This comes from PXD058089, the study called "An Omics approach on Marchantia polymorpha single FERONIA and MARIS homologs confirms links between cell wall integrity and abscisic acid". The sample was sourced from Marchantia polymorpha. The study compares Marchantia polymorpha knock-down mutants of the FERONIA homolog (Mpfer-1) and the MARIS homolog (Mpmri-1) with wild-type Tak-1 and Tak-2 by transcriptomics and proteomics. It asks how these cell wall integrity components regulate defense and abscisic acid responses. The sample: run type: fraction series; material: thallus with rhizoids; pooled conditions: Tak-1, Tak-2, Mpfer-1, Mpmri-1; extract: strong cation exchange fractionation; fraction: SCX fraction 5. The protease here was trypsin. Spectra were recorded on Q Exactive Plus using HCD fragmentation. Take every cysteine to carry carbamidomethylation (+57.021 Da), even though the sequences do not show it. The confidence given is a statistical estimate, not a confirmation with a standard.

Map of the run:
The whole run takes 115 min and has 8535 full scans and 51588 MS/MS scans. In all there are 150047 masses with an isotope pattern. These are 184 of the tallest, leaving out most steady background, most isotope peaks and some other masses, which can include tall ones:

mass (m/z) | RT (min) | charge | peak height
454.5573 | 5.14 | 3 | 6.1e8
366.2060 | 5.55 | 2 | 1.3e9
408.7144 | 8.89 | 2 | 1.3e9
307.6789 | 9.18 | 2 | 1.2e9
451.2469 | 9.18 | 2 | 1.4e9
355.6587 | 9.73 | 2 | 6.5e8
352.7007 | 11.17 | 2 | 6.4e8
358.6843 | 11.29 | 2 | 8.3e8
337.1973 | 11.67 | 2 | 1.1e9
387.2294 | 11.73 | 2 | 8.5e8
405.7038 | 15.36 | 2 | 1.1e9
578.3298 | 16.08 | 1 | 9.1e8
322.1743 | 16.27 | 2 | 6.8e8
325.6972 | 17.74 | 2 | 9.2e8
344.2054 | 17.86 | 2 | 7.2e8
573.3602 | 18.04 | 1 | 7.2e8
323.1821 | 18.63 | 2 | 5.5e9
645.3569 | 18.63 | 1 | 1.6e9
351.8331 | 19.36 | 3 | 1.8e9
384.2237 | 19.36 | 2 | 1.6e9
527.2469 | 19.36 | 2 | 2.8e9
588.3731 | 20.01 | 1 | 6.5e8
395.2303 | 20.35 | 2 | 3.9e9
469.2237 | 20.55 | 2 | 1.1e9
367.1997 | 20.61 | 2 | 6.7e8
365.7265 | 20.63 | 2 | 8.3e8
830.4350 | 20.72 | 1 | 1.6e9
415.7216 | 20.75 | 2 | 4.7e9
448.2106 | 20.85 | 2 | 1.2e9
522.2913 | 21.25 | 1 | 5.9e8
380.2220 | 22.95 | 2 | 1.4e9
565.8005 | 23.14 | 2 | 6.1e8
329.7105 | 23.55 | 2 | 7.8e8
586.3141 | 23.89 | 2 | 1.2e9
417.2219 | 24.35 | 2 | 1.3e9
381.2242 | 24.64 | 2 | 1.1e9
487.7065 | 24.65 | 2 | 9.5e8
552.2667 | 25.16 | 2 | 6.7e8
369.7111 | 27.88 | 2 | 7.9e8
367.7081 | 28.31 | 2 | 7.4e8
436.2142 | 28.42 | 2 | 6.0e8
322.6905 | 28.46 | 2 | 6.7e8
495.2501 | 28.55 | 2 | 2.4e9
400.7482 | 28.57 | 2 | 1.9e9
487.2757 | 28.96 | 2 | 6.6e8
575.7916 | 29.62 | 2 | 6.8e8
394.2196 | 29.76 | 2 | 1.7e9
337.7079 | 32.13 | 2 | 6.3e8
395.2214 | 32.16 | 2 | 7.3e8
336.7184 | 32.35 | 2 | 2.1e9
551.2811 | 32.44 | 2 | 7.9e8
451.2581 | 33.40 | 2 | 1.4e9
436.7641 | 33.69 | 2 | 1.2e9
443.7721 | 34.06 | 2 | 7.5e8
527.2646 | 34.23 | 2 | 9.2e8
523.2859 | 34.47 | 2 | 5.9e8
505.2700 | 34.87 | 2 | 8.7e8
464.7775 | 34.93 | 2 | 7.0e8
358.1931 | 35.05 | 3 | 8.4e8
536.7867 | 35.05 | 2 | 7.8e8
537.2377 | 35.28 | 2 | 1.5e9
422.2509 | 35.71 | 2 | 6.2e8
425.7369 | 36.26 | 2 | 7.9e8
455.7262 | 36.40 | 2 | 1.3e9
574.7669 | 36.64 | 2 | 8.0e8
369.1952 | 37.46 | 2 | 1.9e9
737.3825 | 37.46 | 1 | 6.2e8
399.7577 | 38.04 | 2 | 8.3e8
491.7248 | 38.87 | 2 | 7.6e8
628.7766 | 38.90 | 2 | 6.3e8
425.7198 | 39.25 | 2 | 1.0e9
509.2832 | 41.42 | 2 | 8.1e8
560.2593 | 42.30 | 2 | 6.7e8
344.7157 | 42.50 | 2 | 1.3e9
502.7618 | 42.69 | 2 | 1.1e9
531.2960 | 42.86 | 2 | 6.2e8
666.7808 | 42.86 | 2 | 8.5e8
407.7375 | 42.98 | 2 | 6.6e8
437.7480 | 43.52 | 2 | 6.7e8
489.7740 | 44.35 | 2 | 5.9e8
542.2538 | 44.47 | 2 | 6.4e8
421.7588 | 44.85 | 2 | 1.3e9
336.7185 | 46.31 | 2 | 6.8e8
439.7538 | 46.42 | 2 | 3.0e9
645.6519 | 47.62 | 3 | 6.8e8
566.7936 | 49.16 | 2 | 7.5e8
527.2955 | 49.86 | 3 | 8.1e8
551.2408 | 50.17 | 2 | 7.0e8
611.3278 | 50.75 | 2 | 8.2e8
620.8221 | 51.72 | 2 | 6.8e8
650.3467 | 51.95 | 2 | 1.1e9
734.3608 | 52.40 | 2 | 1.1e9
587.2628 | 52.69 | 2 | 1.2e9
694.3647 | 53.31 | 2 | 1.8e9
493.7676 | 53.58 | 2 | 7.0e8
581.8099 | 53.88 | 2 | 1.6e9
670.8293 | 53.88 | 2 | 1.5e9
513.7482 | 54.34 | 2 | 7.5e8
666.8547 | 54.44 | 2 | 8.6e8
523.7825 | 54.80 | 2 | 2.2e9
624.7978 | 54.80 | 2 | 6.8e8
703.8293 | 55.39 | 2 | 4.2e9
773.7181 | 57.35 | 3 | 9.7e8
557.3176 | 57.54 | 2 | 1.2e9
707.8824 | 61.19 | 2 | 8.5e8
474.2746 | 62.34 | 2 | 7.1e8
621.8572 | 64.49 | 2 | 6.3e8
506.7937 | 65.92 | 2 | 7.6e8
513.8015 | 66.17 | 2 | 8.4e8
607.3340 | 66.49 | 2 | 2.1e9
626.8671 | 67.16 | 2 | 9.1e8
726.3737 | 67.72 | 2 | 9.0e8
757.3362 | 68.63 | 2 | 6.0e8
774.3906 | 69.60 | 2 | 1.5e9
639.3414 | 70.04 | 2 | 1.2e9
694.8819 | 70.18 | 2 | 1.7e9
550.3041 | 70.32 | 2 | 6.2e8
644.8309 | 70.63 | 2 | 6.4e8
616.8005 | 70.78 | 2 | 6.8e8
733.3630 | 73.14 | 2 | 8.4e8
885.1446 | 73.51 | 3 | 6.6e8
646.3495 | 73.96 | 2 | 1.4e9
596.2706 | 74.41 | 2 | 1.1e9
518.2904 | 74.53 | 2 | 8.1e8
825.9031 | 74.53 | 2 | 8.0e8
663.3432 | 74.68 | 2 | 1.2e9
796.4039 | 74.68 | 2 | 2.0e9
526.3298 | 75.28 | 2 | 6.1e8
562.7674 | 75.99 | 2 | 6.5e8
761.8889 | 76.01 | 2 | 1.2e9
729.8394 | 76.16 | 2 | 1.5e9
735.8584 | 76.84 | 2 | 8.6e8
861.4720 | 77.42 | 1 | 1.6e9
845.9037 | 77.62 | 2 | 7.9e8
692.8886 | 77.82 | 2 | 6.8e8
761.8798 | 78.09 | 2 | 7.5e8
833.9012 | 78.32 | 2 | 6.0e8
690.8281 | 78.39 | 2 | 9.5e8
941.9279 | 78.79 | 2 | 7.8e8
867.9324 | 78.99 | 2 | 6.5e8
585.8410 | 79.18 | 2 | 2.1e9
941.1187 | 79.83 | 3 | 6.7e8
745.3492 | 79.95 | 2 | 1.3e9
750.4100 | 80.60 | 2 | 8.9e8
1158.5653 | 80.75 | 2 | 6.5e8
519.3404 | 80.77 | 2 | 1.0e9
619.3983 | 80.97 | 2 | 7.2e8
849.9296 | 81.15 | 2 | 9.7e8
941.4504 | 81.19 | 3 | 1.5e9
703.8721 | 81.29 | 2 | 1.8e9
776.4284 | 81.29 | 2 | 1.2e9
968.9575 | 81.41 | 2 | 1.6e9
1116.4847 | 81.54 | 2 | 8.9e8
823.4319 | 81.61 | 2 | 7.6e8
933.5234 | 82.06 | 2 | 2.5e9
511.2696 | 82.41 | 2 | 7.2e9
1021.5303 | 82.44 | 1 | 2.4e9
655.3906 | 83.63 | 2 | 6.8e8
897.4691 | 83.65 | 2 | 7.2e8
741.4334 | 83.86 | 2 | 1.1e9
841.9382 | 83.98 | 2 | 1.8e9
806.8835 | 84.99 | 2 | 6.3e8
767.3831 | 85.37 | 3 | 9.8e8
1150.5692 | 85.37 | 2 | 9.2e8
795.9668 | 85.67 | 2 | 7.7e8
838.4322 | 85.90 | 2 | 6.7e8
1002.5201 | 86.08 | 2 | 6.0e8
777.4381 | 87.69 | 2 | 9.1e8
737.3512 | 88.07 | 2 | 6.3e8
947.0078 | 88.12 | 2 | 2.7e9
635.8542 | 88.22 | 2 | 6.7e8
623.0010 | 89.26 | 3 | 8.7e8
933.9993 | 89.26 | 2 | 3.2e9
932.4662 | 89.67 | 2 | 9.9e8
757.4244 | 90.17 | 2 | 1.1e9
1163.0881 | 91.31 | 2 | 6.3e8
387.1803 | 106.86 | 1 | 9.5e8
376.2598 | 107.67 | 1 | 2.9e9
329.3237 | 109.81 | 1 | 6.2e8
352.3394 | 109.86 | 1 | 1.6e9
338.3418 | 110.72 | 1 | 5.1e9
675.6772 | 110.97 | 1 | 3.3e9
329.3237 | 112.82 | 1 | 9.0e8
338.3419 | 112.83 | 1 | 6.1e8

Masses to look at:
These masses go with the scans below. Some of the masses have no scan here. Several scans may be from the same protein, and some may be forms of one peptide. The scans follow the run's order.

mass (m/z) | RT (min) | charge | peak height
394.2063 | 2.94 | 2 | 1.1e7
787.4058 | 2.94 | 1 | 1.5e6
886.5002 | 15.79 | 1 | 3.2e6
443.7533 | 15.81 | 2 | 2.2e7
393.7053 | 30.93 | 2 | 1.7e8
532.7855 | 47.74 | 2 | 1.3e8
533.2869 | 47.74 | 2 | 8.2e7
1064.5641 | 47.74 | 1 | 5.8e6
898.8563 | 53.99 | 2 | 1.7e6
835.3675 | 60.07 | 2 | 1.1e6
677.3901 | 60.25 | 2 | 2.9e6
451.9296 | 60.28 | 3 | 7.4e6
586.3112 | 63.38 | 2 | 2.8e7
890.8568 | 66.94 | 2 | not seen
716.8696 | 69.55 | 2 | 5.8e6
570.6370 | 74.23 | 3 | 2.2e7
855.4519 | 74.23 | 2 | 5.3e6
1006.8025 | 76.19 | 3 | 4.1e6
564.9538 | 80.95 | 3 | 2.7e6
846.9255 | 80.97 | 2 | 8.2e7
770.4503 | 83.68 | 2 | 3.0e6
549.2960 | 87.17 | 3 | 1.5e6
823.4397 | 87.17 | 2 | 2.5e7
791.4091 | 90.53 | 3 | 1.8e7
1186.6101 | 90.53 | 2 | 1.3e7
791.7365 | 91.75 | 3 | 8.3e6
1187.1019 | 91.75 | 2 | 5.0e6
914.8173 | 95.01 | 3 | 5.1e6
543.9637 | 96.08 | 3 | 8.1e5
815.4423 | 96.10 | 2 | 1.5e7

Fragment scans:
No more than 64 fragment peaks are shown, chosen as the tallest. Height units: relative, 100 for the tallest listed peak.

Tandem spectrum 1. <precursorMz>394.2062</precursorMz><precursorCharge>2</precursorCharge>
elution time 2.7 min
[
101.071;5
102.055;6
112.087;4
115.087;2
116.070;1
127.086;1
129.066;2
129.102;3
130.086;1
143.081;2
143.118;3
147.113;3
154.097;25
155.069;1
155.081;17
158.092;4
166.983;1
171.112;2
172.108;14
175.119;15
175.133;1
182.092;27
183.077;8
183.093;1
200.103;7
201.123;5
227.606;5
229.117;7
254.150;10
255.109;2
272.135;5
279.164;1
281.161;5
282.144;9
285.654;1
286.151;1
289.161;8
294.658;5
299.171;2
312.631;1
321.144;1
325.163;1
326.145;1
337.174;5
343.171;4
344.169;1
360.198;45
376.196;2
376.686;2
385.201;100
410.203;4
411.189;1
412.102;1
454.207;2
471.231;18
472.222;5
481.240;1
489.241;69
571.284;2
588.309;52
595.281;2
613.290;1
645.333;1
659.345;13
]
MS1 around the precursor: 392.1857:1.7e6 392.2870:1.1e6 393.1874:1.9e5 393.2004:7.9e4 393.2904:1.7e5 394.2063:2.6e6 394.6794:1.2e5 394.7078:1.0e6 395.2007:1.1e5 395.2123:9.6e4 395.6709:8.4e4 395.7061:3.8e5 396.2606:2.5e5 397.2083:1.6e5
Assignment: QAVEANR (99%)
Assignments: 175.12 is y1; 289.16 is y2; 360.20 is y3; 489.24 is y4; 588.31 is y5; 294.66 is y5^2; 659.35 is y6; 200.10 is b2; 299.17 is b3; 613.29 is b6; 158.09 is y1-17; 272.14 is y2-17; 343.17 is y3-17; 471.23 is y4-18; 571.28 is y5-17; 285.65 is y5-18^2; 182.09 is b2-18; 183.08 is b2-17; 281.16 is b3-18; 282.14 is b3-17; 410.20 is b4-18; 411.19 is b4-17; 481.24 is b5-18; 595.28 is b6-18; 101.07 is a1; 172.11 is a2; 385.20 is parent-18^2; 143.12 is int. AV-28; 171.11 is int. AV; 201.12 is int. VE-28; 229.12 is int. VE; 102.06 is Imm-E; 112.09 is Imm-R-17

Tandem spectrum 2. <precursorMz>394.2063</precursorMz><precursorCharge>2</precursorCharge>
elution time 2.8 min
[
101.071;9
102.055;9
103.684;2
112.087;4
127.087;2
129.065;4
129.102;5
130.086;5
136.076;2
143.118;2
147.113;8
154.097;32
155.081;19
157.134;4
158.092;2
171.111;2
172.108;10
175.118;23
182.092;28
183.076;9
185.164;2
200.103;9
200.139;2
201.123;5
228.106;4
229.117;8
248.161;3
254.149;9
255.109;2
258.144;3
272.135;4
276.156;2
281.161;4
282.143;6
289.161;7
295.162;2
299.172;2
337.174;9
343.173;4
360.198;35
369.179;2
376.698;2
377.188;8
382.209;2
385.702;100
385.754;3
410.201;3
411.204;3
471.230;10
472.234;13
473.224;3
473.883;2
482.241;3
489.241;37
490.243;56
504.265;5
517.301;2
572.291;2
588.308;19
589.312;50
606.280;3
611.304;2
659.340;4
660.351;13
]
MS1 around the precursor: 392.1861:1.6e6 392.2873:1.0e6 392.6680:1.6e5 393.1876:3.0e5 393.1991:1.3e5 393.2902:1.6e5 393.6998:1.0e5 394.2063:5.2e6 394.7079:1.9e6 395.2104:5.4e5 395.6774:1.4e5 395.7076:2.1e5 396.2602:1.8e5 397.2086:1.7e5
Same precursor as scan 1 and at about the same time. The peaks in common include scan 1's b2, b3, y1, y2, y3, y4, y5 and y6.
Assignment: QAVEANR (99%)
Assignments: 175.12 is y1; 289.16 is y2; 360.20 is y3; 489.24 is y4; 588.31 is y5; 659.34 is y6; 200.10 is b2; 299.17 is b3; 158.09 is y1-17; 272.14 is y2-17; 343.17 is y3-17; 471.23 is y4-18; 182.09 is b2-18; 183.08 is b2-17; 281.16 is b3-18; 282.14 is b3-17; 410.20 is b4-18; 101.07 is a1; 172.11 is a2; 102.06 is Imm-E; 112.09 is Imm-R-17

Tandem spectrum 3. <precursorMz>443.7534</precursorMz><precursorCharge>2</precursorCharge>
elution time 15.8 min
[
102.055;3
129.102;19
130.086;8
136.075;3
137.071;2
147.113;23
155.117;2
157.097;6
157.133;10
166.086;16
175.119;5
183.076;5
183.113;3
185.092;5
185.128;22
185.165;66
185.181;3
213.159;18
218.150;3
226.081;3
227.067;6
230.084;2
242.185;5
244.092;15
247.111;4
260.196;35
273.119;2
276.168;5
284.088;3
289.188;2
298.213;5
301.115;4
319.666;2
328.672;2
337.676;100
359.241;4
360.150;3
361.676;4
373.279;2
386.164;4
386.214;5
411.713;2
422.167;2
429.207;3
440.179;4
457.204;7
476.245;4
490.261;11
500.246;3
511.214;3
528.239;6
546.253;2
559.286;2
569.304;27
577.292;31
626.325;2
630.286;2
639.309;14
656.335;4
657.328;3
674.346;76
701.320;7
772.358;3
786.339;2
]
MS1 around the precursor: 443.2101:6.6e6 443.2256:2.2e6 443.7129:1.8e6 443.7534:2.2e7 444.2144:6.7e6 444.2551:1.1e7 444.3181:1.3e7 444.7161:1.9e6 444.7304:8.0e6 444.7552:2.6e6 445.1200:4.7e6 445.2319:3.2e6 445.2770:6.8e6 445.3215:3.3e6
Assignment: VLPSSNAAK (99%)
Assignments: 147.11 is y1; 218.15 is y2; 289.19 is y3; 490.26 is y5; 577.29 is y6; 674.35 is y7; 337.68 is y7^2; 213.16 is b2; 129.10 is y1-18; 130.09 is y1-17; 559.29 is y6-18; 656.34 is y7-18; 328.67 is y7-18^2; 185.17 is a2; 157.10 is int. PS-28; 185.09 is int. PS; 273.12 is int. SNA; 360.15 is int. SSNA; 386.16 is int. PSSN; 457.20 is int. PSSNA; 528.24 is int. PSSNAA

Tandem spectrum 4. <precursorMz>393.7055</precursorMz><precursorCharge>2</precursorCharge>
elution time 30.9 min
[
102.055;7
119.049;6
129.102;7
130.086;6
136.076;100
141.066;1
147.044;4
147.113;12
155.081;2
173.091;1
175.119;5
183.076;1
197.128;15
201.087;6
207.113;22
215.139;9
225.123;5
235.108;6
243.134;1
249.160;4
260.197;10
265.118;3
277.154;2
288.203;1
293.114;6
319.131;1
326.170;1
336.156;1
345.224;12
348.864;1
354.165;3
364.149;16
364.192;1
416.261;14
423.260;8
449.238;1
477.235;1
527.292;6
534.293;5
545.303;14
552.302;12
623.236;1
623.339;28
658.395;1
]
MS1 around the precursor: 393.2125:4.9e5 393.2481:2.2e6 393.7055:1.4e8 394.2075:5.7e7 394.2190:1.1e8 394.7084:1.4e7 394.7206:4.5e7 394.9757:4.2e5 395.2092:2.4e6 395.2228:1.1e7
Assignment: unknown

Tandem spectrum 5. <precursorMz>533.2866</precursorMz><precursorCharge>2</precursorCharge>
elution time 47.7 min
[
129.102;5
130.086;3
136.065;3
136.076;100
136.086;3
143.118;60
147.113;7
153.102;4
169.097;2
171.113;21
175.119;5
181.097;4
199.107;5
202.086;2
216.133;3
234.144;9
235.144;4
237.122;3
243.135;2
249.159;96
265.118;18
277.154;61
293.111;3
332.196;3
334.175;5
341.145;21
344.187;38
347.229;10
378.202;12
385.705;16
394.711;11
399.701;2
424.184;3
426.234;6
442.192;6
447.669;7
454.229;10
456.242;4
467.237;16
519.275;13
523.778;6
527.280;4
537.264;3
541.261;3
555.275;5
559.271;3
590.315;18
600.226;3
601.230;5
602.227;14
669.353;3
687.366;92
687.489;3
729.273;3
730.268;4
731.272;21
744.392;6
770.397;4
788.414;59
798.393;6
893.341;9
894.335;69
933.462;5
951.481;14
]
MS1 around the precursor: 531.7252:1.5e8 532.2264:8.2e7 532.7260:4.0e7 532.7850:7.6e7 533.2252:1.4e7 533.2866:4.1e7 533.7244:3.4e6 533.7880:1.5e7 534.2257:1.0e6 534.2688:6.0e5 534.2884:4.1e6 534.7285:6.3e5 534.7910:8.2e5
Assignment: IYTPAGDISK selected as M+1 (99%)
Assignments: 147.11 is y1; 234.14 is y2; 347.23 is y3; 519.28 is y5; 590.32 is y6; 687.37 is y7; 344.19 is y7^2; 788.41 is y8; 394.71 is y8^2; 951.48 is y9; 277.15 is b2; 378.20 is b3; 129.10 is y1-18; 130.09 is y1-17; 216.13 is y2-18; 669.35 is y7-18; 770.40 is y8-18; 385.71 is y8-18^2; 933.46 is y9-18; 467.24 is y9-18^2; 249.16 is a2; 523.78 is parent-18^2; 169.10 is int. PA; 171.11 is int. TP-28; 181.10 is int. TP-18; 199.11 is int. TP; 237.12 is int. YT-28; 265.12 is int. YT; 341.15 is int. PAGD; 454.23 is int. PAGDI; 541.26 is int. PAGDIS; 136.08 is Imm-Y

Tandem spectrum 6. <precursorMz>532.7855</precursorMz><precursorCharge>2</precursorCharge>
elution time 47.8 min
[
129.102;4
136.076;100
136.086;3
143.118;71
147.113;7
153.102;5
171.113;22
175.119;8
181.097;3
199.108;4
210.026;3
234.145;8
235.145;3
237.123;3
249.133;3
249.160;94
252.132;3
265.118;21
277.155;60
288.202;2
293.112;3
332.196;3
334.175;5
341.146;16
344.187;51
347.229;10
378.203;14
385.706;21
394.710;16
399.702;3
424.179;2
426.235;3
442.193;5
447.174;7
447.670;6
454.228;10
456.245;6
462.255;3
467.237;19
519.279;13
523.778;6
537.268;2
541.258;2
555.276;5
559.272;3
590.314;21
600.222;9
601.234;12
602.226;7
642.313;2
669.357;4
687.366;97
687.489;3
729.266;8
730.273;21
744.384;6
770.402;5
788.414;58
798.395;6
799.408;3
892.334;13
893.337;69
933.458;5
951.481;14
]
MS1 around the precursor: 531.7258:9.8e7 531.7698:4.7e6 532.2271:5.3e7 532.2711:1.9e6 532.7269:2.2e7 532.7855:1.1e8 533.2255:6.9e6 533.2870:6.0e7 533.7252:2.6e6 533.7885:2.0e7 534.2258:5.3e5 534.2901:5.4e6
Assignment: IYTPAGDISK (99%)
Assignments: 147.11 is y1; 234.15 is y2; 347.23 is y3; 462.26 is y4; 519.28 is y5; 590.31 is y6; 687.37 is y7; 344.19 is y7^2; 788.41 is y8; 394.71 is y8^2; 951.48 is y9; 277.16 is b2; 378.20 is b3; 129.10 is y1-18; 669.36 is y7-18; 770.40 is y8-18; 385.71 is y8-18^2; 467.24 is y9-18^2; 249.16 is a2; 523.78 is parent-18^2; 171.11 is int. TP-28; 181.10 is int. TP-18; 199.11 is int. TP; 237.12 is int. YT-28; 265.12 is int. YT; 341.15 is int. PAGD; 454.23 is int. PAGDI; 541.26 is int. PAGDIS; 136.08 is Imm-Y; 235.15 is y2+i

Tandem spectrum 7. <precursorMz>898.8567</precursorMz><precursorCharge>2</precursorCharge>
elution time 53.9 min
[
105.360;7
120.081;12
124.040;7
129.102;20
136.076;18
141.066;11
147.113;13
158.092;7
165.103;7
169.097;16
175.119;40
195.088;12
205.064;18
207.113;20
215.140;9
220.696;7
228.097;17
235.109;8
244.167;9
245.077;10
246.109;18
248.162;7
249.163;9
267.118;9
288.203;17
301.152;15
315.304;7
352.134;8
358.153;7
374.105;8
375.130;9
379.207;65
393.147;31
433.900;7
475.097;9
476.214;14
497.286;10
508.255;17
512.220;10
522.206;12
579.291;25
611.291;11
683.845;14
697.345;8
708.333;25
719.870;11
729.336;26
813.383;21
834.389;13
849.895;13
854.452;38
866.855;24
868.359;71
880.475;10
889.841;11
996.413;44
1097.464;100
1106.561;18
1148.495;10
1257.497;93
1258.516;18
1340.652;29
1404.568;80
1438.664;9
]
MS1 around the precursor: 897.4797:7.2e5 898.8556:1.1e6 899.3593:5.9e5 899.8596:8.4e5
Assignment: STGM[Oxidation]FCTQCEAEGFR (99%)
Assignments: 175.12 is y1; 379.21 is y3; 508.26 is y4; 579.29 is y5; 708.33 is y6; 868.36 is y7; 996.41 is y8; 1097.46 is y9; 1257.50 is y10; 1404.57 is y11; 246.11 is b3; 393.15 is b4; 158.09 is y1-17; 228.10 is b3-18; 375.13 is b4-18; 476.21 is b5-64; 522.21 is b5-18; 866.86 is parent-64^2; 889.84 is parent-18^2; 205.06 is int. GM[Oxidation]; 352.13 is int. GM[Oxidation]F; 120.08 is Imm-F

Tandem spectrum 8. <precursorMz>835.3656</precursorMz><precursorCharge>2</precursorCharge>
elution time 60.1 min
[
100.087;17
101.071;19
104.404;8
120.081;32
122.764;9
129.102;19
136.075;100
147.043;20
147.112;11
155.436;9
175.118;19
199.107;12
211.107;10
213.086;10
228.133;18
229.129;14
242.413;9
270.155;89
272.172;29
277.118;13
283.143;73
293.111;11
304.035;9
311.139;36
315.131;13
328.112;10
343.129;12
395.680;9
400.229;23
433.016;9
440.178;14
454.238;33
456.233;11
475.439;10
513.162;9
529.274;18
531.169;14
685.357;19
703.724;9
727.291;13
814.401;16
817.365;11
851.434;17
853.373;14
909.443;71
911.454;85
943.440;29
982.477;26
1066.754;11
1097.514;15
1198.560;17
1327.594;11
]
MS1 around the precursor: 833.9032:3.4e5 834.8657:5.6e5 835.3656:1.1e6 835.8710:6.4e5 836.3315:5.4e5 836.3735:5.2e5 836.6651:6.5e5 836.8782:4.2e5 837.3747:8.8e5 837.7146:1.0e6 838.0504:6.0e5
Assignment: no peptide assigned

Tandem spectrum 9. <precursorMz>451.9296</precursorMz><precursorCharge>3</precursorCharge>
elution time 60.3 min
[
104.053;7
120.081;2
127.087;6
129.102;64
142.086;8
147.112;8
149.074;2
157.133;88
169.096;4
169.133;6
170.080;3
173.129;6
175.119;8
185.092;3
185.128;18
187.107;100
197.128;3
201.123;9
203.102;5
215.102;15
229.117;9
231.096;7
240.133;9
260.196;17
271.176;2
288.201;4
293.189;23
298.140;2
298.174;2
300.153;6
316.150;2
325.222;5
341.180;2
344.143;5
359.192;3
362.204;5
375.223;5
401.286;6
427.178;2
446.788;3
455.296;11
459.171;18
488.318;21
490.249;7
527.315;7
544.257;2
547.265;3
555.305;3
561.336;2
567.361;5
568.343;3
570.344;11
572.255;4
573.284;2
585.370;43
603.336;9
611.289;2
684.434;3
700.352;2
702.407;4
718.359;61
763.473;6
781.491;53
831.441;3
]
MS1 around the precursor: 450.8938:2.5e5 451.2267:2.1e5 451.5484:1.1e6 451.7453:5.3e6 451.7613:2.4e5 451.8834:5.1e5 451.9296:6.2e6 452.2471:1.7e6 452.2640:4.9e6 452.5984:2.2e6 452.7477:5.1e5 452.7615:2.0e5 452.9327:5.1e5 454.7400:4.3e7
Assignment: DVTEKPVPSLLR (99%)
Assignments: 175.12 is y1; 288.20 is y2; 401.29 is y3; 488.32 is y4; 585.37 is y5; 293.19 is y5^2; 684.43 is y6; 781.49 is y7; 455.30 is y8^2; 570.34 is y10^2; 215.10 is b2; 316.15 is b3; 573.28 is b5; 271.18 is y2-17; 567.36 is y5-18; 568.34 is y5-17; 763.47 is y7-18; 561.34 is y10-18^2; 298.14 is b3-18; 427.18 is b4-18; 187.11 is a2; 169.13 is int. PV-28; 173.13 is int. VT-28; 185.09 is int. PS; 197.13 is int. PV; 201.12 is int. VT; 203.10 is int. TE-28; 231.10 is int. TE; 298.17 is int. PSL; 325.22 is int. KPV; 341.18 is int. TEK-18; 359.19 is int. TEK
Further peaks fit a co-eluting peptide: AIDLDDIK (2+), giving 147.11 is y1; 185.13 is b2; 260.20 is y2; 300.15 is b3; 375.22 is y3; 490.25 is y4; 603.34 is y5; 718.36 is y6; 831.44 is y7

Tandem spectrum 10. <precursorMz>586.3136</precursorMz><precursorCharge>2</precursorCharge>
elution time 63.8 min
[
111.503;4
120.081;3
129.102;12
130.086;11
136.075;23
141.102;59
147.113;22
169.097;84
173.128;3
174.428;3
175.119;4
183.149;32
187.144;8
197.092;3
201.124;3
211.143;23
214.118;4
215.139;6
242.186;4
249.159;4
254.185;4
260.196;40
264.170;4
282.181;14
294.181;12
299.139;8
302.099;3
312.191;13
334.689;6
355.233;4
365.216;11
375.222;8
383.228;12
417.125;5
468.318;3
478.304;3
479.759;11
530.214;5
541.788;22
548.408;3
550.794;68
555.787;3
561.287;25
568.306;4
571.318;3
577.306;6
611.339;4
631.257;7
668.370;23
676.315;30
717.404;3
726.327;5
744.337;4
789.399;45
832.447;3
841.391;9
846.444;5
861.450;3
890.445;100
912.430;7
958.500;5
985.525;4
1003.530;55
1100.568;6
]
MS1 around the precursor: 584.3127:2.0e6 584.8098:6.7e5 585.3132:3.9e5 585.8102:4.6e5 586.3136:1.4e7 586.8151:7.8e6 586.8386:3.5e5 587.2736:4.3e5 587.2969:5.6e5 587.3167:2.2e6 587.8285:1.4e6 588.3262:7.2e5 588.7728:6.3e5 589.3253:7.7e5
Assignment: APLTLDGEDLK (99%)
Assignments: 147.11 is y1; 260.20 is y2; 375.22 is y3; 561.29 is y5; 676.32 is y6; 789.40 is y7; 890.45 is y8; 1003.53 is y9; 550.79 is y10^2; 169.10 is b2; 282.18 is b3; 383.23 is b4; 611.34 is b6; 912.43 is b9; 129.10 is y1-18; 130.09 is y1-17; 242.19 is y2-18; 985.53 is y9-18; 541.79 is y10-18^2; 264.17 is b3-18; 365.22 is b4-18; 478.30 is b5-18; 141.10 is a2; 254.19 is a3; 355.23 is a4; 577.31 is parent-18^2; 183.15 is int. PL-28; 187.14 is int. LT-28; 211.14 is int. PL; 215.14 is int. LT; 294.18 is int. PLT-18; 302.10 is int. DGE; 312.19 is int. PLT; 417.13 is int. DGED

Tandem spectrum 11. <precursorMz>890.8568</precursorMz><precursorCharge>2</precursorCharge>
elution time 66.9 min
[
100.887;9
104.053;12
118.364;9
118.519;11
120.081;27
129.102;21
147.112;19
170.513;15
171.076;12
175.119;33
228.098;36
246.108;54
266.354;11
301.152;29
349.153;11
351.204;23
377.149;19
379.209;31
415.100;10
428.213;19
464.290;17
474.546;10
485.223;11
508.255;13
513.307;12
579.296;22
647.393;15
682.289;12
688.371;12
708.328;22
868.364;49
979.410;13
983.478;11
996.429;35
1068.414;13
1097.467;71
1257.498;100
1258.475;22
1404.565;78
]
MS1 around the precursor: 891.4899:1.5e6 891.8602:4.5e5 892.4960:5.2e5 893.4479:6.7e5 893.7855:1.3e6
Compared with scan 7, this peptide measures about 16.00 Da lighter. Shared peaks include scan 7's y3, y4, y6, y7, y8, y9, y10 and y11. Shifted by that mass: scan 7's b4 to 377.15.
Assignment: STGMFCTQCEAEGFR (99%)
Assignments: 175.12 is y1; 379.21 is y3; 508.26 is y4; 708.33 is y6; 868.36 is y7; 996.43 is y8; 1097.47 is y9; 1257.50 is y10; 1404.57 is y11; 246.11 is b3; 377.15 is b4; 171.08 is b2-18; 228.10 is b3-18; 349.15 is a4; 104.05 is Imm-M; 120.08 is Imm-F

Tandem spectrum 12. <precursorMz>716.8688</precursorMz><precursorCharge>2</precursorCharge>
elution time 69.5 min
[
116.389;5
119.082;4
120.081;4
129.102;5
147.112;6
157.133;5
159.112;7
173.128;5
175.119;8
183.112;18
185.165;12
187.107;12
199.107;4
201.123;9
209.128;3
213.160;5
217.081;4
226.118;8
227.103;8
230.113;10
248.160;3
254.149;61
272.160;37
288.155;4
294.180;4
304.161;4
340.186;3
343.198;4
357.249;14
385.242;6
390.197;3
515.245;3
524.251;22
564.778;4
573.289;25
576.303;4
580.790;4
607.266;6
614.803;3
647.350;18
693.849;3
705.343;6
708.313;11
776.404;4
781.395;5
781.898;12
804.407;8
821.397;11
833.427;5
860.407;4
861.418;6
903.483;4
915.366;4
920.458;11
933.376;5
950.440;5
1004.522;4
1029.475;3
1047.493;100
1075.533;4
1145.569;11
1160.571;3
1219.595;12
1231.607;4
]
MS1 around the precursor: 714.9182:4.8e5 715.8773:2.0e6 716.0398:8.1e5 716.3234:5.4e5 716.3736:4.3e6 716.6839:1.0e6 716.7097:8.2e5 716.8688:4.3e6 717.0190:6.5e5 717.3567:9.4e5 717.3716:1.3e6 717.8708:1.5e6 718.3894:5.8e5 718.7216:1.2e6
Assignment: LSALPELTSSEER selected as M+1 (90%)
Assignments: 175.12 is y1; 304.16 is y2; 607.27 is y5; 708.31 is y6; 821.40 is y7; 950.44 is y8; 1047.49 is y9; 524.25 is y9^2; 1160.57 is y10; 580.79 is y10^2; 1231.61 is y11; 201.12 is b2; 272.16 is b3; 385.24 is b4; 1029.48 is y9-18; 515.25 is y9-18^2; 183.11 is b2-18; 254.15 is b3-18; 173.13 is a2; 357.25 is a4; 199.11 is int. PE-28; 217.08 is int. SE; 227.10 is int. PE; 340.19 is int. LPE
Further peaks fit a co-eluting peptide: SVTPQSWPGQFAK (2+), giving 147.11 is y1; 187.11 is b2; 288.16 is b3; 647.35 is y6; 833.43 is y7; 920.46 is y8; 1145.57 is y10

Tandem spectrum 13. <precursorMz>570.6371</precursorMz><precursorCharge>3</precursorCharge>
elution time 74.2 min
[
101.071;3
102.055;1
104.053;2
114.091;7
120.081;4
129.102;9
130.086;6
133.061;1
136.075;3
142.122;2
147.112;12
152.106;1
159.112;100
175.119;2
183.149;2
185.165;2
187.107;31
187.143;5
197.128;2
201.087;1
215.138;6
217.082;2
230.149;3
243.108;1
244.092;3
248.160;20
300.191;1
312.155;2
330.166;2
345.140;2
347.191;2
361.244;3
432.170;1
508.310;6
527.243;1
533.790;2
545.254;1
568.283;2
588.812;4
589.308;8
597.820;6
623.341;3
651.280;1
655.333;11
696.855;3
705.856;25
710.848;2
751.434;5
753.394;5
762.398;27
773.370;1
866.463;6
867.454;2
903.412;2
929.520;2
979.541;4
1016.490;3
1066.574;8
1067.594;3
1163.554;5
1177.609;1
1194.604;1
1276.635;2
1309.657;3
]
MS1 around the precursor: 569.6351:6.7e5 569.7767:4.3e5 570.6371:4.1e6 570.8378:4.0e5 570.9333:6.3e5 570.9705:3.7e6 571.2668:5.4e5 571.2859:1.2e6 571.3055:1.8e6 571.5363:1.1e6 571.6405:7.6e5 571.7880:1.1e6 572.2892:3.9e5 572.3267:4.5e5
Assignment: SVLTDQSLDKDFITK (99%)
Assignments: 147.11 is y1; 248.16 is y2; 361.24 is y3; 508.31 is y4; 623.34 is y5; 751.43 is y6; 866.46 is y7; 979.54 is y8; 1066.57 is y9; 533.79 is y9^2; 597.82 is y10^2; 1309.66 is y11; 655.33 is y11^2; 705.86 is y12^2; 762.40 is y13^2; 187.11 is b2; 300.19 is b3; 129.10 is y1-18; 130.09 is y1-17; 230.15 is y2-18; 1177.61 is y10-17; 588.81 is y10-18^2; 589.31 is y10-17^2; 696.86 is y12-18^2; 753.39 is y13-18^2; 159.11 is a2; 187.14 is int. LT-28; 197.13 is int. LT-18; 215.14 is int. LT; 217.08 is int. TD; 244.09 is int. DQ; 312.16 is int. LTD-18; 330.17 is int. LTD; 345.14 is int. TDQ; 432.17 is int. TDQS; 101.07 is Imm-Q; 120.08 is Imm-F

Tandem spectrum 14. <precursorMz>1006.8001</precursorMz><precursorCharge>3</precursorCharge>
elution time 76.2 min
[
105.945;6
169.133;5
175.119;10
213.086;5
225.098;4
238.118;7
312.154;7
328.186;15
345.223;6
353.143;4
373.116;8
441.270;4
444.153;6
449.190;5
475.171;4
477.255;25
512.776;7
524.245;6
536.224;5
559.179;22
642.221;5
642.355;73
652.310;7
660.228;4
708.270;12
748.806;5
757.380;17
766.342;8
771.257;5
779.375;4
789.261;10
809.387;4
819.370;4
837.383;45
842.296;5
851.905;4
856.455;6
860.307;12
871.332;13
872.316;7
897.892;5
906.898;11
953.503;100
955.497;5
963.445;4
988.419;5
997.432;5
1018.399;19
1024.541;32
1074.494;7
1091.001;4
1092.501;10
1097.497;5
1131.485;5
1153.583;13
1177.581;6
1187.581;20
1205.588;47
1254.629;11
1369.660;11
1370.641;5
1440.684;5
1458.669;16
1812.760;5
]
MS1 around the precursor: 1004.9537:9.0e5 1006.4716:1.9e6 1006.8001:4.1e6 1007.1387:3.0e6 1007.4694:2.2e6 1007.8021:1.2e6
Assignment: SHEGLGAGGAPASLPDCADTEAPVDPAEAVR selected as M+1 (99%)
Assignments: 175.12 is y1; 345.22 is y3; 642.36 is y6; 757.38 is y7; 856.46 is y8; 953.50 is y9; 477.26 is y9^2; 1024.54 is y10; 512.78 is y10^2; 1153.58 is y11; 1254.63 is y12; 1369.66 is y13; 1440.68 is y14; 906.90 is y17^2; 963.45 is y18^2; 1091.00 is y21^2; 225.10 is b2; 524.25 is b5; 652.31 is b7; 766.34 is b9; 837.38 is b10; 1092.50 is b13; 1205.59 is b14; 997.43 is b21^2; 897.89 is y17-18^2; 819.37 is b10-18; 1074.49 is b13-18; 1187.58 is b14-18; 988.42 is b21-18^2; 809.39 is a10; 213.09 is int. PD; 312.15 is int. PVD; 373.12 is int. PDC; 444.15 is int. PDCA; 559.18 is int. PDCAD; 660.23 is int. PDCADT

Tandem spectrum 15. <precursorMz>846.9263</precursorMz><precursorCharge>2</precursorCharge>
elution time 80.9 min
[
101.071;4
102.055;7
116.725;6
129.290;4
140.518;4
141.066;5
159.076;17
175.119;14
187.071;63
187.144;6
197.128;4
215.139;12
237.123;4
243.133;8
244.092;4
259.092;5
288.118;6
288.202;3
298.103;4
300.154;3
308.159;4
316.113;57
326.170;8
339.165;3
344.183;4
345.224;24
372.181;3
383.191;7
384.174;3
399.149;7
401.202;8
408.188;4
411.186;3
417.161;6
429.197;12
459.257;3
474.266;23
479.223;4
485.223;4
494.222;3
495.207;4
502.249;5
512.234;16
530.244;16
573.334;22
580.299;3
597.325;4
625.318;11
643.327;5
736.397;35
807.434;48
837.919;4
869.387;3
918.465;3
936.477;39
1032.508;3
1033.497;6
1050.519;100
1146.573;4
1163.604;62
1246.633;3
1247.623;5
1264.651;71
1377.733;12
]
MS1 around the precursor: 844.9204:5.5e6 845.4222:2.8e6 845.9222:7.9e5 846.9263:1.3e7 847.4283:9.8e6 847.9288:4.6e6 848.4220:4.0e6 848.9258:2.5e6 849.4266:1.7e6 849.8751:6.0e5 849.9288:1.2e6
Assignment: GEELTLNEAYVEGLR (99%)
Assignments: 175.12 is y1; 288.20 is y2; 345.22 is y3; 474.27 is y4; 573.33 is y5; 736.40 is y6; 807.43 is y7; 936.48 is y8; 1050.52 is y9; 1163.60 is y10; 1264.65 is y11; 1377.73 is y12; 187.07 is b2; 316.11 is b3; 429.20 is b4; 530.24 is b5; 643.33 is b6; 918.47 is y8-18; 1032.51 is y9-18; 1033.50 is y9-17; 1146.57 is y10-17; 1246.63 is y11-18; 1247.62 is y11-17; 298.10 is b3-18; 411.19 is b4-18; 512.23 is b5-18; 625.32 is b6-18; 869.39 is b8-17; 159.08 is a2; 288.12 is a3; 401.20 is a4; 502.25 is a5; 837.92 is parent-18^2; 187.14 is int. LT-28; 197.13 is int. LT-18; 215.14 is int. LT; 243.13 is int. EL; 244.09 is int. NE; 259.09 is int. EE; 300.15 is int. EGL; 326.17 is int. ELT-18; 344.18 is int. ELT; 102.06 is Imm-E

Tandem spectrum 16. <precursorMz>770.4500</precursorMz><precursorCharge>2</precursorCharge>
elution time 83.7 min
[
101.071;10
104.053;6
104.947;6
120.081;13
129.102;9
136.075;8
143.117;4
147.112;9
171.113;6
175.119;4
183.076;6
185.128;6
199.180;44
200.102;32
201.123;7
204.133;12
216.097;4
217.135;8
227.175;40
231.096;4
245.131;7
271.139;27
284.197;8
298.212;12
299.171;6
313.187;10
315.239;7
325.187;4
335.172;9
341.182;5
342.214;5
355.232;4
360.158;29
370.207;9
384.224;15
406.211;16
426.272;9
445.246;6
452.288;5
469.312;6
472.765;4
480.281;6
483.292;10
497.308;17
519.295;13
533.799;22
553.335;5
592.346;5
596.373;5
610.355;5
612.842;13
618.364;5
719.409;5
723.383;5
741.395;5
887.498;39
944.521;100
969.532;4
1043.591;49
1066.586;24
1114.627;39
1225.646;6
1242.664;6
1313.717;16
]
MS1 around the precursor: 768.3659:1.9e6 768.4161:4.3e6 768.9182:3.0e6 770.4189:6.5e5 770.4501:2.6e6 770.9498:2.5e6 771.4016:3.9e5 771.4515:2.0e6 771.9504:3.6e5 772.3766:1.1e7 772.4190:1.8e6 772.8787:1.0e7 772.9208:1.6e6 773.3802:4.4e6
Assignment: LIAQAVGPATVLAMGK (99%)
Assignments: 147.11 is y1; 204.13 is y2; 335.17 is y3; 406.21 is y4; 519.30 is y5; 618.36 is y6; 719.41 is y7; 887.50 is y9; 944.52 is y10; 472.77 is y10^2; 1043.59 is y11; 1114.63 is y12; 1313.72 is y14; 227.18 is b2; 298.21 is b3; 426.27 is b4; 497.31 is b5; 596.37 is b6; 129.10 is y1-18; 1225.65 is y13-17; 612.84 is y13-18^2; 480.28 is b5-17; 199.18 is a2; 469.31 is a5; 143.12 is int. AV-28; 171.11 is int. AV; 185.13 is int. IA; 200.10 is int. AQ; 201.12 is int. TV; 271.14 is int. AQA; 284.20 is int. VLA; 299.17 is int. QAV; 313.19 is int. IAQ; 325.19 is int. AVGP; 370.21 is int. AQAV; 384.22 is int. IAQA; 553.34 is int. PATVLA; 101.07 is Imm-Q; 104.05 is Imm-M

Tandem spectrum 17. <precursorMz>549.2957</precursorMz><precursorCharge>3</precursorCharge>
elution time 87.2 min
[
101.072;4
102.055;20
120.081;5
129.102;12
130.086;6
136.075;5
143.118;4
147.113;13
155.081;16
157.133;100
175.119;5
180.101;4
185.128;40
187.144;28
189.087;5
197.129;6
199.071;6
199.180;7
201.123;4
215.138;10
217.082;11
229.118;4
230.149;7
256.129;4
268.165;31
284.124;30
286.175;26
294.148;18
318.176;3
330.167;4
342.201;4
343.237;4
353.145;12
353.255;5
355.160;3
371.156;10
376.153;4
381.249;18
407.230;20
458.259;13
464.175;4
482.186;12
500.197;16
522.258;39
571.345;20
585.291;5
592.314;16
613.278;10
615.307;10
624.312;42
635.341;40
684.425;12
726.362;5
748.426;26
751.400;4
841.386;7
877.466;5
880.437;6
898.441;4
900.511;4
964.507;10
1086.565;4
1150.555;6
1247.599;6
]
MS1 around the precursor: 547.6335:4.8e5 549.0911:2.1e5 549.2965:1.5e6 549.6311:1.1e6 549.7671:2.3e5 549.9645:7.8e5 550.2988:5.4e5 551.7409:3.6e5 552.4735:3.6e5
Assignment: AITLPGESELIDLM[Oxidation]K (99%)
Assignments: 147.11 is y1; 294.15 is y2; 407.23 is y3; 522.26 is y4; 635.34 is y5; 318.18 is y5^2; 748.43 is y6; 877.47 is y7; 964.51 is y8; 1150.56 is y10; 624.31 is y11^2; 185.13 is b2; 286.18 is b3; 898.44 is b9; 129.10 is y1-18; 130.09 is y1-17; 230.15 is y2-64; 458.26 is y4-64; 571.35 is y5-64; 684.43 is y6-64; 1086.57 is y10-64; 592.31 is y11-64^2; 615.31 is y11-18^2; 268.17 is b3-18; 381.25 is b4-18; 751.40 is b8-18; 880.44 is b9-18; 157.13 is a2; 155.08 is int. PG; 187.14 is int. IT-28; 189.09 is int. ES-28; 197.13 is int. IT-18; 199.07 is int. ES-18; 201.12 is int. ID-28; 215.14 is int. IT; 217.08 is int. ES; 229.12 is int. ID; 284.12 is int. PGE; 330.17 is int. SEL; 342.20 is int. LID; 371.16 is int. PGES; 376.15 is int. DLM[Oxidation]; 500.20 is int. PGESE; 613.28 is int. PGESEL; 102.06 is Imm-E

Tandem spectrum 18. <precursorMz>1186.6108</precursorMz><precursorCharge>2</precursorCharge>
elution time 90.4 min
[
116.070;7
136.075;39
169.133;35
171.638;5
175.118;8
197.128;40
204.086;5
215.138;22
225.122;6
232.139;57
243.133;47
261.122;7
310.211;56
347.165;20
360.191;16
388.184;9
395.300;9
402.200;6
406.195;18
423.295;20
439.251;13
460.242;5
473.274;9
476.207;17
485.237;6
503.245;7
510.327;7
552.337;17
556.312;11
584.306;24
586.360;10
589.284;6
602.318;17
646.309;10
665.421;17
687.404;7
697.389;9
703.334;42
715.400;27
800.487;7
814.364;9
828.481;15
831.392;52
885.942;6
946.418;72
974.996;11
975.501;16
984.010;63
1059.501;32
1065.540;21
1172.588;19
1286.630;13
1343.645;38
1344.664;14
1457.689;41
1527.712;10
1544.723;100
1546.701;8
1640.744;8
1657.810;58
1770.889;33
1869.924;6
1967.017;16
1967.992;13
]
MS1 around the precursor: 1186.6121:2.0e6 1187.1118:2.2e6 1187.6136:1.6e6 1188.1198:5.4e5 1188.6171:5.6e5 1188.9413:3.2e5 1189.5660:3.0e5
Assignment: ELYPVLLSNGNLIDQGGLEDGR (99%)
Assignments: 175.12 is y1; 232.14 is y2; 347.17 is y3; 476.21 is y4; 646.31 is y6; 703.33 is y7; 831.39 is y8; 946.42 is y9; 1059.50 is y10; 1172.59 is y11; 1286.63 is y12; 1343.65 is y13; 1457.69 is y14; 1544.72 is y15; 1657.81 is y16; 1770.89 is y17; 885.94 is y17^2; 1967.02 is y19; 984.01 is y19^2; 1065.54 is y20^2; 243.13 is b2; 406.20 is b3; 503.25 is b4; 602.32 is b5; 715.40 is b6; 828.48 is b7; 814.36 is y8-17; 1527.71 is y15-17; 975.00 is y19-18^2; 975.50 is y19-17^2; 225.12 is b2-18; 388.18 is b3-18; 485.24 is b4-18; 584.31 is b5-18; 697.39 is b6-18; 215.14 is a2; 687.40 is a6; 800.49 is a7; 169.13 is int. PV-28; 197.13 is int. PV; 261.12 is int. YP; 310.21 is int. PVL; 360.19 is int. YPV; 423.30 is int. PVLL; 473.27 is int. LYPV; 510.33 is int. PVLLS; 136.08 is Imm-Y

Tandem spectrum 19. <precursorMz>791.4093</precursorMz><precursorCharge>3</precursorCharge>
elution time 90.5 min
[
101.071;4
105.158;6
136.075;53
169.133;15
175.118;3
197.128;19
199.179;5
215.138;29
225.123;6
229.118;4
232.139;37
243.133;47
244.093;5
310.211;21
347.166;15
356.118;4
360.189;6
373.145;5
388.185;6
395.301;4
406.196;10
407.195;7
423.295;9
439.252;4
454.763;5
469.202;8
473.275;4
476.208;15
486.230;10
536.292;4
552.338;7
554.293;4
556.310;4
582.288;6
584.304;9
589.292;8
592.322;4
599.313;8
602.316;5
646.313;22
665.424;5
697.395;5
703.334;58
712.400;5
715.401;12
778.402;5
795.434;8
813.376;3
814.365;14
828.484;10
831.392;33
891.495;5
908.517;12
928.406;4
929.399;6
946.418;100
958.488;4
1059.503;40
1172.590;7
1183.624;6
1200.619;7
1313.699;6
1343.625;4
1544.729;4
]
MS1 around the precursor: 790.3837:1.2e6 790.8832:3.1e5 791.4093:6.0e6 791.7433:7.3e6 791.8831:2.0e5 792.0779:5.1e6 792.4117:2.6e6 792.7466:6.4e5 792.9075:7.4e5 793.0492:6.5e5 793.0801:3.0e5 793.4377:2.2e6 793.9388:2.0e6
Same neutral mass as scan 18, in a different charge state and at about the same time. The peaks in common include scan 18's y4, y6, y7, y8, y9, y10, y11 and y15.
Assignment: ELYPVLLSNGNLIDQGGLEDGR (99%)
Assignments: 175.12 is y1; 232.14 is y2; 347.17 is y3; 476.21 is y4; 589.29 is y5; 646.31 is y6; 703.33 is y7; 831.39 is y8; 946.42 is y9; 1059.50 is y10; 1172.59 is y11; 1544.73 is y15; 243.13 is b2; 406.20 is b3; 602.32 is b5; 715.40 is b6; 828.48 is b7; 1200.62 is b11; 1313.70 is b12; 813.38 is y8-18; 814.37 is y8-17; 407.20 is y8-18^2; 928.41 is y9-18; 929.40 is y9-17; 225.12 is b2-18; 388.19 is b3-18; 584.30 is b5-18; 697.40 is b6-18; 215.14 is a2; 169.13 is int. PV-28; 197.13 is int. PV; 229.12 is int. ID; 244.09 is int. DQ; 310.21 is int. PVL; 360.19 is int. YPV; 373.15 is int. SNGN; 423.30 is int. PVLL; 473.28 is int. LYPV; 101.07 is Imm-Q; 136.08 is Imm-Y

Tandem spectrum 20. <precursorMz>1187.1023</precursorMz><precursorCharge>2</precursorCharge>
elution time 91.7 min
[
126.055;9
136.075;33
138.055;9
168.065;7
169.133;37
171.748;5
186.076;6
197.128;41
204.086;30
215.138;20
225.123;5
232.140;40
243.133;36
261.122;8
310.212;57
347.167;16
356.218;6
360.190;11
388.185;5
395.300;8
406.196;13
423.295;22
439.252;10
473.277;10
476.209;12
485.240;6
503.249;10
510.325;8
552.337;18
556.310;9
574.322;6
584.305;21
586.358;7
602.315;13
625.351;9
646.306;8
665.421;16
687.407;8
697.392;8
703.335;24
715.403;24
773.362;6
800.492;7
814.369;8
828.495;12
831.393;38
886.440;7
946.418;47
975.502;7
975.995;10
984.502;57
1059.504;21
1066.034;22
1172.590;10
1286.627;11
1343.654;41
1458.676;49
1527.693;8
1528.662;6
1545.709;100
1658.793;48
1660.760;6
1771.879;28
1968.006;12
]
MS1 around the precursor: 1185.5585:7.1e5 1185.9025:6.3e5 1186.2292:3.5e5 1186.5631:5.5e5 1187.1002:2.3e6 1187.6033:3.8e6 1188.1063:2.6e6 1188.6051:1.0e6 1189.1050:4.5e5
Relative to scan 18, this peptide measures about 0.98 Da heavier. The peaks in common include scan 18's y4, y7, y8, y9, y10, y11, y12 and y13. Shifted by that mass, divided by the ion's charge: scan 18's y14 to 1458.68, y15 to 1545.71, y16 to 1658.79, y17 to 1771.88, y17^2 to 886.44.
Assignment: ELYPVLLSN[Deamidated]GNLIDQGGLEDGR (99%)
Assignments: 232.14 is y2; 347.17 is y3; 476.21 is y4; 703.34 is y7; 831.39 is y8; 946.42 is y9; 1059.50 is y10; 1172.59 is y11; 1286.63 is y12; 1343.65 is y13; 1458.68 is y14; 1545.71 is y15; 773.36 is y15^2; 1658.79 is y16; 1771.88 is y17; 886.44 is y17^2; 1968.01 is y19; 984.50 is y19^2; 1066.03 is y20^2; 243.13 is b2; 406.20 is b3; 503.25 is b4; 602.32 is b5; 715.40 is b6; 814.37 is y8-17; 1527.69 is y15-18; 975.50 is y19-18^2; 976.00 is y19-17^2; 225.12 is b2-18; 388.19 is b3-18; 485.24 is b4-18; 584.31 is b5-18; 697.39 is b6-18; 215.14 is a2; 574.32 is a5; 687.41 is a6; 169.13 is int. PV-28; 197.13 is int. PV; 261.12 is int. YP; 310.21 is int. PVL; 360.19 is int. YPV; 423.30 is int. PVLL; 473.28 is int. LYPV; 510.33 is int. PVLLS; 625.35 is int. PVLLSN[Deamidated]; 136.08 is Imm-Y

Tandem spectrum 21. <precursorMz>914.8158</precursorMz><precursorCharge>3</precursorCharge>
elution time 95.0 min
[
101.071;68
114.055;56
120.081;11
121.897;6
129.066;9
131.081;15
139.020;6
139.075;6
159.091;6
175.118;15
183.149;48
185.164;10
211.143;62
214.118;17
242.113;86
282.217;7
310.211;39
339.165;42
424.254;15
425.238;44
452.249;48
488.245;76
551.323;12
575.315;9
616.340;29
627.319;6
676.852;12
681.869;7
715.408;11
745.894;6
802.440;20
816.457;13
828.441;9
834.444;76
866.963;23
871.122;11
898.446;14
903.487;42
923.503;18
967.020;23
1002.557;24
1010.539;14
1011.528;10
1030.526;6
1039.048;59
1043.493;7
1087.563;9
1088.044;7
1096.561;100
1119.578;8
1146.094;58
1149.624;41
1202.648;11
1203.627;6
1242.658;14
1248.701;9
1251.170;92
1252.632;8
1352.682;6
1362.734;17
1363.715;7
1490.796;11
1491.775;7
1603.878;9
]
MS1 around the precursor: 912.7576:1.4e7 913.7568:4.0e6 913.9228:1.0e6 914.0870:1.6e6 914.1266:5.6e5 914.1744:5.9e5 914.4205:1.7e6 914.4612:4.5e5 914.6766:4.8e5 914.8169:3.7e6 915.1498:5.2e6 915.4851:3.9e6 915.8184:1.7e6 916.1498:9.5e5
Assignment: [Acetyl]-AQPLVDGSSLELQNVFVSTVKPSER (99%)
Assignments: 175.12 is y1; 488.25 is y4; 616.34 is y5; 715.41 is y6; 816.46 is y7; 903.49 is y8; 1002.56 is y9; 1149.62 is y10; 575.32 is y10^2; 1248.70 is y11; 1362.73 is y12; 681.87 is y12^2; 1490.80 is y13; 745.89 is y13^2; 1603.88 is y14; 802.44 is y14^2; 866.96 is y15^2; 923.50 is y16^2; 967.02 is y17^2; 1010.54 is y18^2; 1039.05 is y19^2; 1096.56 is y20^2; 1146.09 is y21^2; 1251.17 is y23^2; 834.44 is y23^3; 114.06 is b1; 242.11 is b2; 339.17 is b3; 452.25 is b4; 1252.63 is b12; 1030.53 is y19-17^2; 1087.56 is y20-18^2; 1088.04 is y20-17^2; 1242.66 is y23-17^2; 1119.58 is b21-17^2; 214.12 is a2; 424.25 is a4; 183.15 is int. PL-28; 211.14 is int. PL; 310.21 is int. PLV; 425.24 is int. PLVD; 101.07 is Imm-Q; 120.08 is Imm-F

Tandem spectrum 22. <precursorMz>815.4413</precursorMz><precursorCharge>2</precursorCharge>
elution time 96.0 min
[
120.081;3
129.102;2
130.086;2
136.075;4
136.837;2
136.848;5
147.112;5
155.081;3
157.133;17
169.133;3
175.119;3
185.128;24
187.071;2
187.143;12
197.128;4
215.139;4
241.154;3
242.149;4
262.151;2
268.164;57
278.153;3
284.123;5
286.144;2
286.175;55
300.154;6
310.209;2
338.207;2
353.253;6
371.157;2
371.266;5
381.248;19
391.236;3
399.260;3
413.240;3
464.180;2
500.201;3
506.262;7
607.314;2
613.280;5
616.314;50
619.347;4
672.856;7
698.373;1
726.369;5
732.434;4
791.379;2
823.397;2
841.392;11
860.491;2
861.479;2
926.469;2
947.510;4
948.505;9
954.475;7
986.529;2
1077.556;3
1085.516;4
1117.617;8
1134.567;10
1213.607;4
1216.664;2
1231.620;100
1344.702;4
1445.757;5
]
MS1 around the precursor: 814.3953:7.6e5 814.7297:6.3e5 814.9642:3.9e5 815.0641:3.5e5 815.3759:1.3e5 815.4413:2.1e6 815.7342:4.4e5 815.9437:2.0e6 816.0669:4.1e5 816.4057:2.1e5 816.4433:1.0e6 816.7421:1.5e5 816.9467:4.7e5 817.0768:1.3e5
Relative to scan 17, this peptide measures about 16.00 Da lighter. The peaks in common include scan 17's b2, b3 and y1. Moved by the same mass: that scan's y2 to 278.15, y3 to 391.24, y4 to 506.26, y5 to 619.35, y6 to 732.43.
Assignment: AITLPGESELIDLMK (99%)
Assignments: 147.11 is y1; 278.15 is y2; 391.24 is y3; 506.26 is y4; 619.35 is y5; 732.43 is y6; 861.48 is y7; 948.51 is y8; 1077.56 is y9; 1134.57 is y10; 1231.62 is y11; 616.31 is y11^2; 1344.70 is y12; 672.86 is y12^2; 1445.76 is y13; 185.13 is b2; 286.18 is b3; 399.26 is b4; 129.10 is y1-18; 130.09 is y1-17; 1213.61 is y11-18; 607.31 is y11-18^2; 268.16 is b3-18; 381.25 is b4-18; 157.13 is a2; 371.27 is a4; 155.08 is int. PG; 187.07 is int. GE; 187.14 is int. IT-28; 197.13 is int. IT-18; 215.14 is int. IT; 284.12 is int. PGE; 371.16 is int. PGES; 500.20 is int. PGESE; 613.28 is int. PGESEL

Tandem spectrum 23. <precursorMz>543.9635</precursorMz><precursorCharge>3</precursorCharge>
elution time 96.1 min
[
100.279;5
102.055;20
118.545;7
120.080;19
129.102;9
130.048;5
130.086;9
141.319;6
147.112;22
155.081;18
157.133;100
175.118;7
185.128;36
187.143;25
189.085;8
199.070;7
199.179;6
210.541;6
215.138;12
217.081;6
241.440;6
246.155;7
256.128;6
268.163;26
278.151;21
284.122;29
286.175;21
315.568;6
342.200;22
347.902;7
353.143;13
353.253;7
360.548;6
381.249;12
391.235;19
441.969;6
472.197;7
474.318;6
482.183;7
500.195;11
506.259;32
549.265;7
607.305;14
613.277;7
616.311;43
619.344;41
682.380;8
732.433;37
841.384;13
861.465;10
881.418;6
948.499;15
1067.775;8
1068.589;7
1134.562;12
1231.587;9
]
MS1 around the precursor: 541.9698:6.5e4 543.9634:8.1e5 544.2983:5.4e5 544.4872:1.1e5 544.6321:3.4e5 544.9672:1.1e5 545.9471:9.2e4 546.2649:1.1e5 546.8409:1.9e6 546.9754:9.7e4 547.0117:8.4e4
The same neutral mass as scan 22, in a different charge state and at about the same time. The peaks in common include that scan's y3, y4, y5, y6, y7, y8, y10 and y11^2.
Assignment: AITLPGESELIDLMK (99%)
Assignments: 147.11 is y1; 278.15 is y2; 391.24 is y3; 506.26 is y4; 619.34 is y5; 732.43 is y6; 861.47 is y7; 948.50 is y8; 1134.56 is y10; 616.31 is y11^2; 185.13 is b2; 286.18 is b3; 682.38 is b7; 129.10 is y1-18; 130.09 is y1-17; 607.31 is y11-18^2; 268.16 is b3-18; 381.25 is b4-18; 157.13 is a2; 155.08 is int. PG; 187.14 is int. IT-28; 189.09 is int. ES-28; 199.07 is int. ES-18; 215.14 is int. IT; 217.08 is int. ES; 284.12 is int. PGE; 342.20 is int. LID; 500.20 is int. PGESE; 613.28 is int. PGESEL; 102.06 is Imm-E

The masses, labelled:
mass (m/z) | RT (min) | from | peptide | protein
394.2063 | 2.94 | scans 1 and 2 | QAVEANR | Puromycin-sensitive aminopeptidase (A0A2R6X1M0)
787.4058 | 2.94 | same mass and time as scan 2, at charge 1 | QAVEANR | Puromycin-sensitive aminopeptidase (A0A2R6X1M0)
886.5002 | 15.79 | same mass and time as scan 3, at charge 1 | VLPSSNAAK | Puromycin-sensitive aminopeptidase (A0A2R6X1M0)
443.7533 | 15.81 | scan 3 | VLPSSNAAK | Puromycin-sensitive aminopeptidase (A0A2R6X1M0)
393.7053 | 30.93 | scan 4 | unknown | -
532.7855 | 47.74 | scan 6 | IYTPAGDISK | Puromycin-sensitive aminopeptidase (A0A2R6X1M0)
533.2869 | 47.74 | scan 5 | IYTPAGDISK selected as M+1 | Puromycin-sensitive aminopeptidase (A0A2R6X1M0)
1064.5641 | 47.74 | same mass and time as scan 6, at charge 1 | IYTPAGDISK | Puromycin-sensitive aminopeptidase (A0A2R6X1M0)
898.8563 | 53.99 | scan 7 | STGM[Oxidation]FCTQCEAEGFR | Puromycin-sensitive aminopeptidase (A0A2R6X1M0)
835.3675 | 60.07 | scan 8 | unknown | -
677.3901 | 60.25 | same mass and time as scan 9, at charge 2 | DVTEKPVPSLLR | Puromycin-sensitive aminopeptidase (A0A2R6X1M0)
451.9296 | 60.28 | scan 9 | DVTEKPVPSLLR | Puromycin-sensitive aminopeptidase (A0A2R6X1M0)
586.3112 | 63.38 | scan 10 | APLTLDGEDLK | Puromycin-sensitive aminopeptidase (A0A2R6X1M0)
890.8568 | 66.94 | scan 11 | STGMFCTQCEAEGFR | Puromycin-sensitive aminopeptidase (A0A2R6X1M0)
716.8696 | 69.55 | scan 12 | LSALPELTSSEER selected as M+1 | -
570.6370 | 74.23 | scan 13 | SVLTDQSLDKDFITK | Puromycin-sensitive aminopeptidase (A0A2R6X1M0)
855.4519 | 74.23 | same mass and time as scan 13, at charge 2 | SVLTDQSLDKDFITK | Puromycin-sensitive aminopeptidase (A0A2R6X1M0)
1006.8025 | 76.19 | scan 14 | SHEGLGAGGAPASLPDCADTEAPVDPAEAVR selected as M+1 | Uncharacterized protein (A0A176WQC0)
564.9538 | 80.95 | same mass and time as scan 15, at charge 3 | GEELTLNEAYVEGLR | Puromycin-sensitive aminopeptidase (A0A2R6X1M0)
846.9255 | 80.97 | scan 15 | GEELTLNEAYVEGLR | Puromycin-sensitive aminopeptidase (A0A2R6X1M0)
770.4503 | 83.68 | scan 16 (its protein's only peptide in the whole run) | LIAQAVGPATVLAMGK | Chalcone synthase (A0A176WB84) (rests on one peptide)
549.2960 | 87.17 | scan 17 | AITLPGESELIDLM[Oxidation]K | Puromycin-sensitive aminopeptidase (A0A2R6X1M0)
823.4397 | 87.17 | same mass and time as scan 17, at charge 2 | AITLPGESELIDLM[Oxidation]K | Puromycin-sensitive aminopeptidase (A0A2R6X1M0)
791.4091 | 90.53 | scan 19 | ELYPVLLSNGNLIDQGGLEDGR | Puromycin-sensitive aminopeptidase (A0A2R6X1M0)
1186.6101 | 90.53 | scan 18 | ELYPVLLSNGNLIDQGGLEDGR | Puromycin-sensitive aminopeptidase (A0A2R6X1M0)
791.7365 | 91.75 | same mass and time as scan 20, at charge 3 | ELYPVLLSN[Deamidated]GNLIDQGGLEDGR | Puromycin-sensitive aminopeptidase (A0A2R6X1M0)
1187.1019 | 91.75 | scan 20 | ELYPVLLSN[Deamidated]GNLIDQGGLEDGR | Puromycin-sensitive aminopeptidase (A0A2R6X1M0)
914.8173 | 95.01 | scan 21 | [Acetyl]-AQPLVDGSSLELQNVFVSTVKPSER | Uncharacterized protein (A0A176WQC0)
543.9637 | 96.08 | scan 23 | AITLPGESELIDLMK | Puromycin-sensitive aminopeptidase (A0A2R6X1M0)
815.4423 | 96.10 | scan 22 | AITLPGESELIDLMK | Puromycin-sensitive aminopeptidase (A0A2R6X1M0)

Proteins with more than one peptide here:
- Scans 1, 2, 3, 5, 6, 7, 9, 10, 11, 13, 15, 17, 18, 19, 20, 22 and 23: 10 peptides of Puromycin-sensitive aminopeptidase (MARPO_0042s0035, A0A2R6X1M0). These scans cover residues 144-163, 218-232, 256-277, 319-328, 642-653, 705-749 and 777-783 of its 990 residues.
- Scans 14 and 21: 2 peptides of Uncharacterized protein (AXG93_1299s1150, A0A176WQC0). These scans cover residues 2-26 and 255-285 of its 504 residues.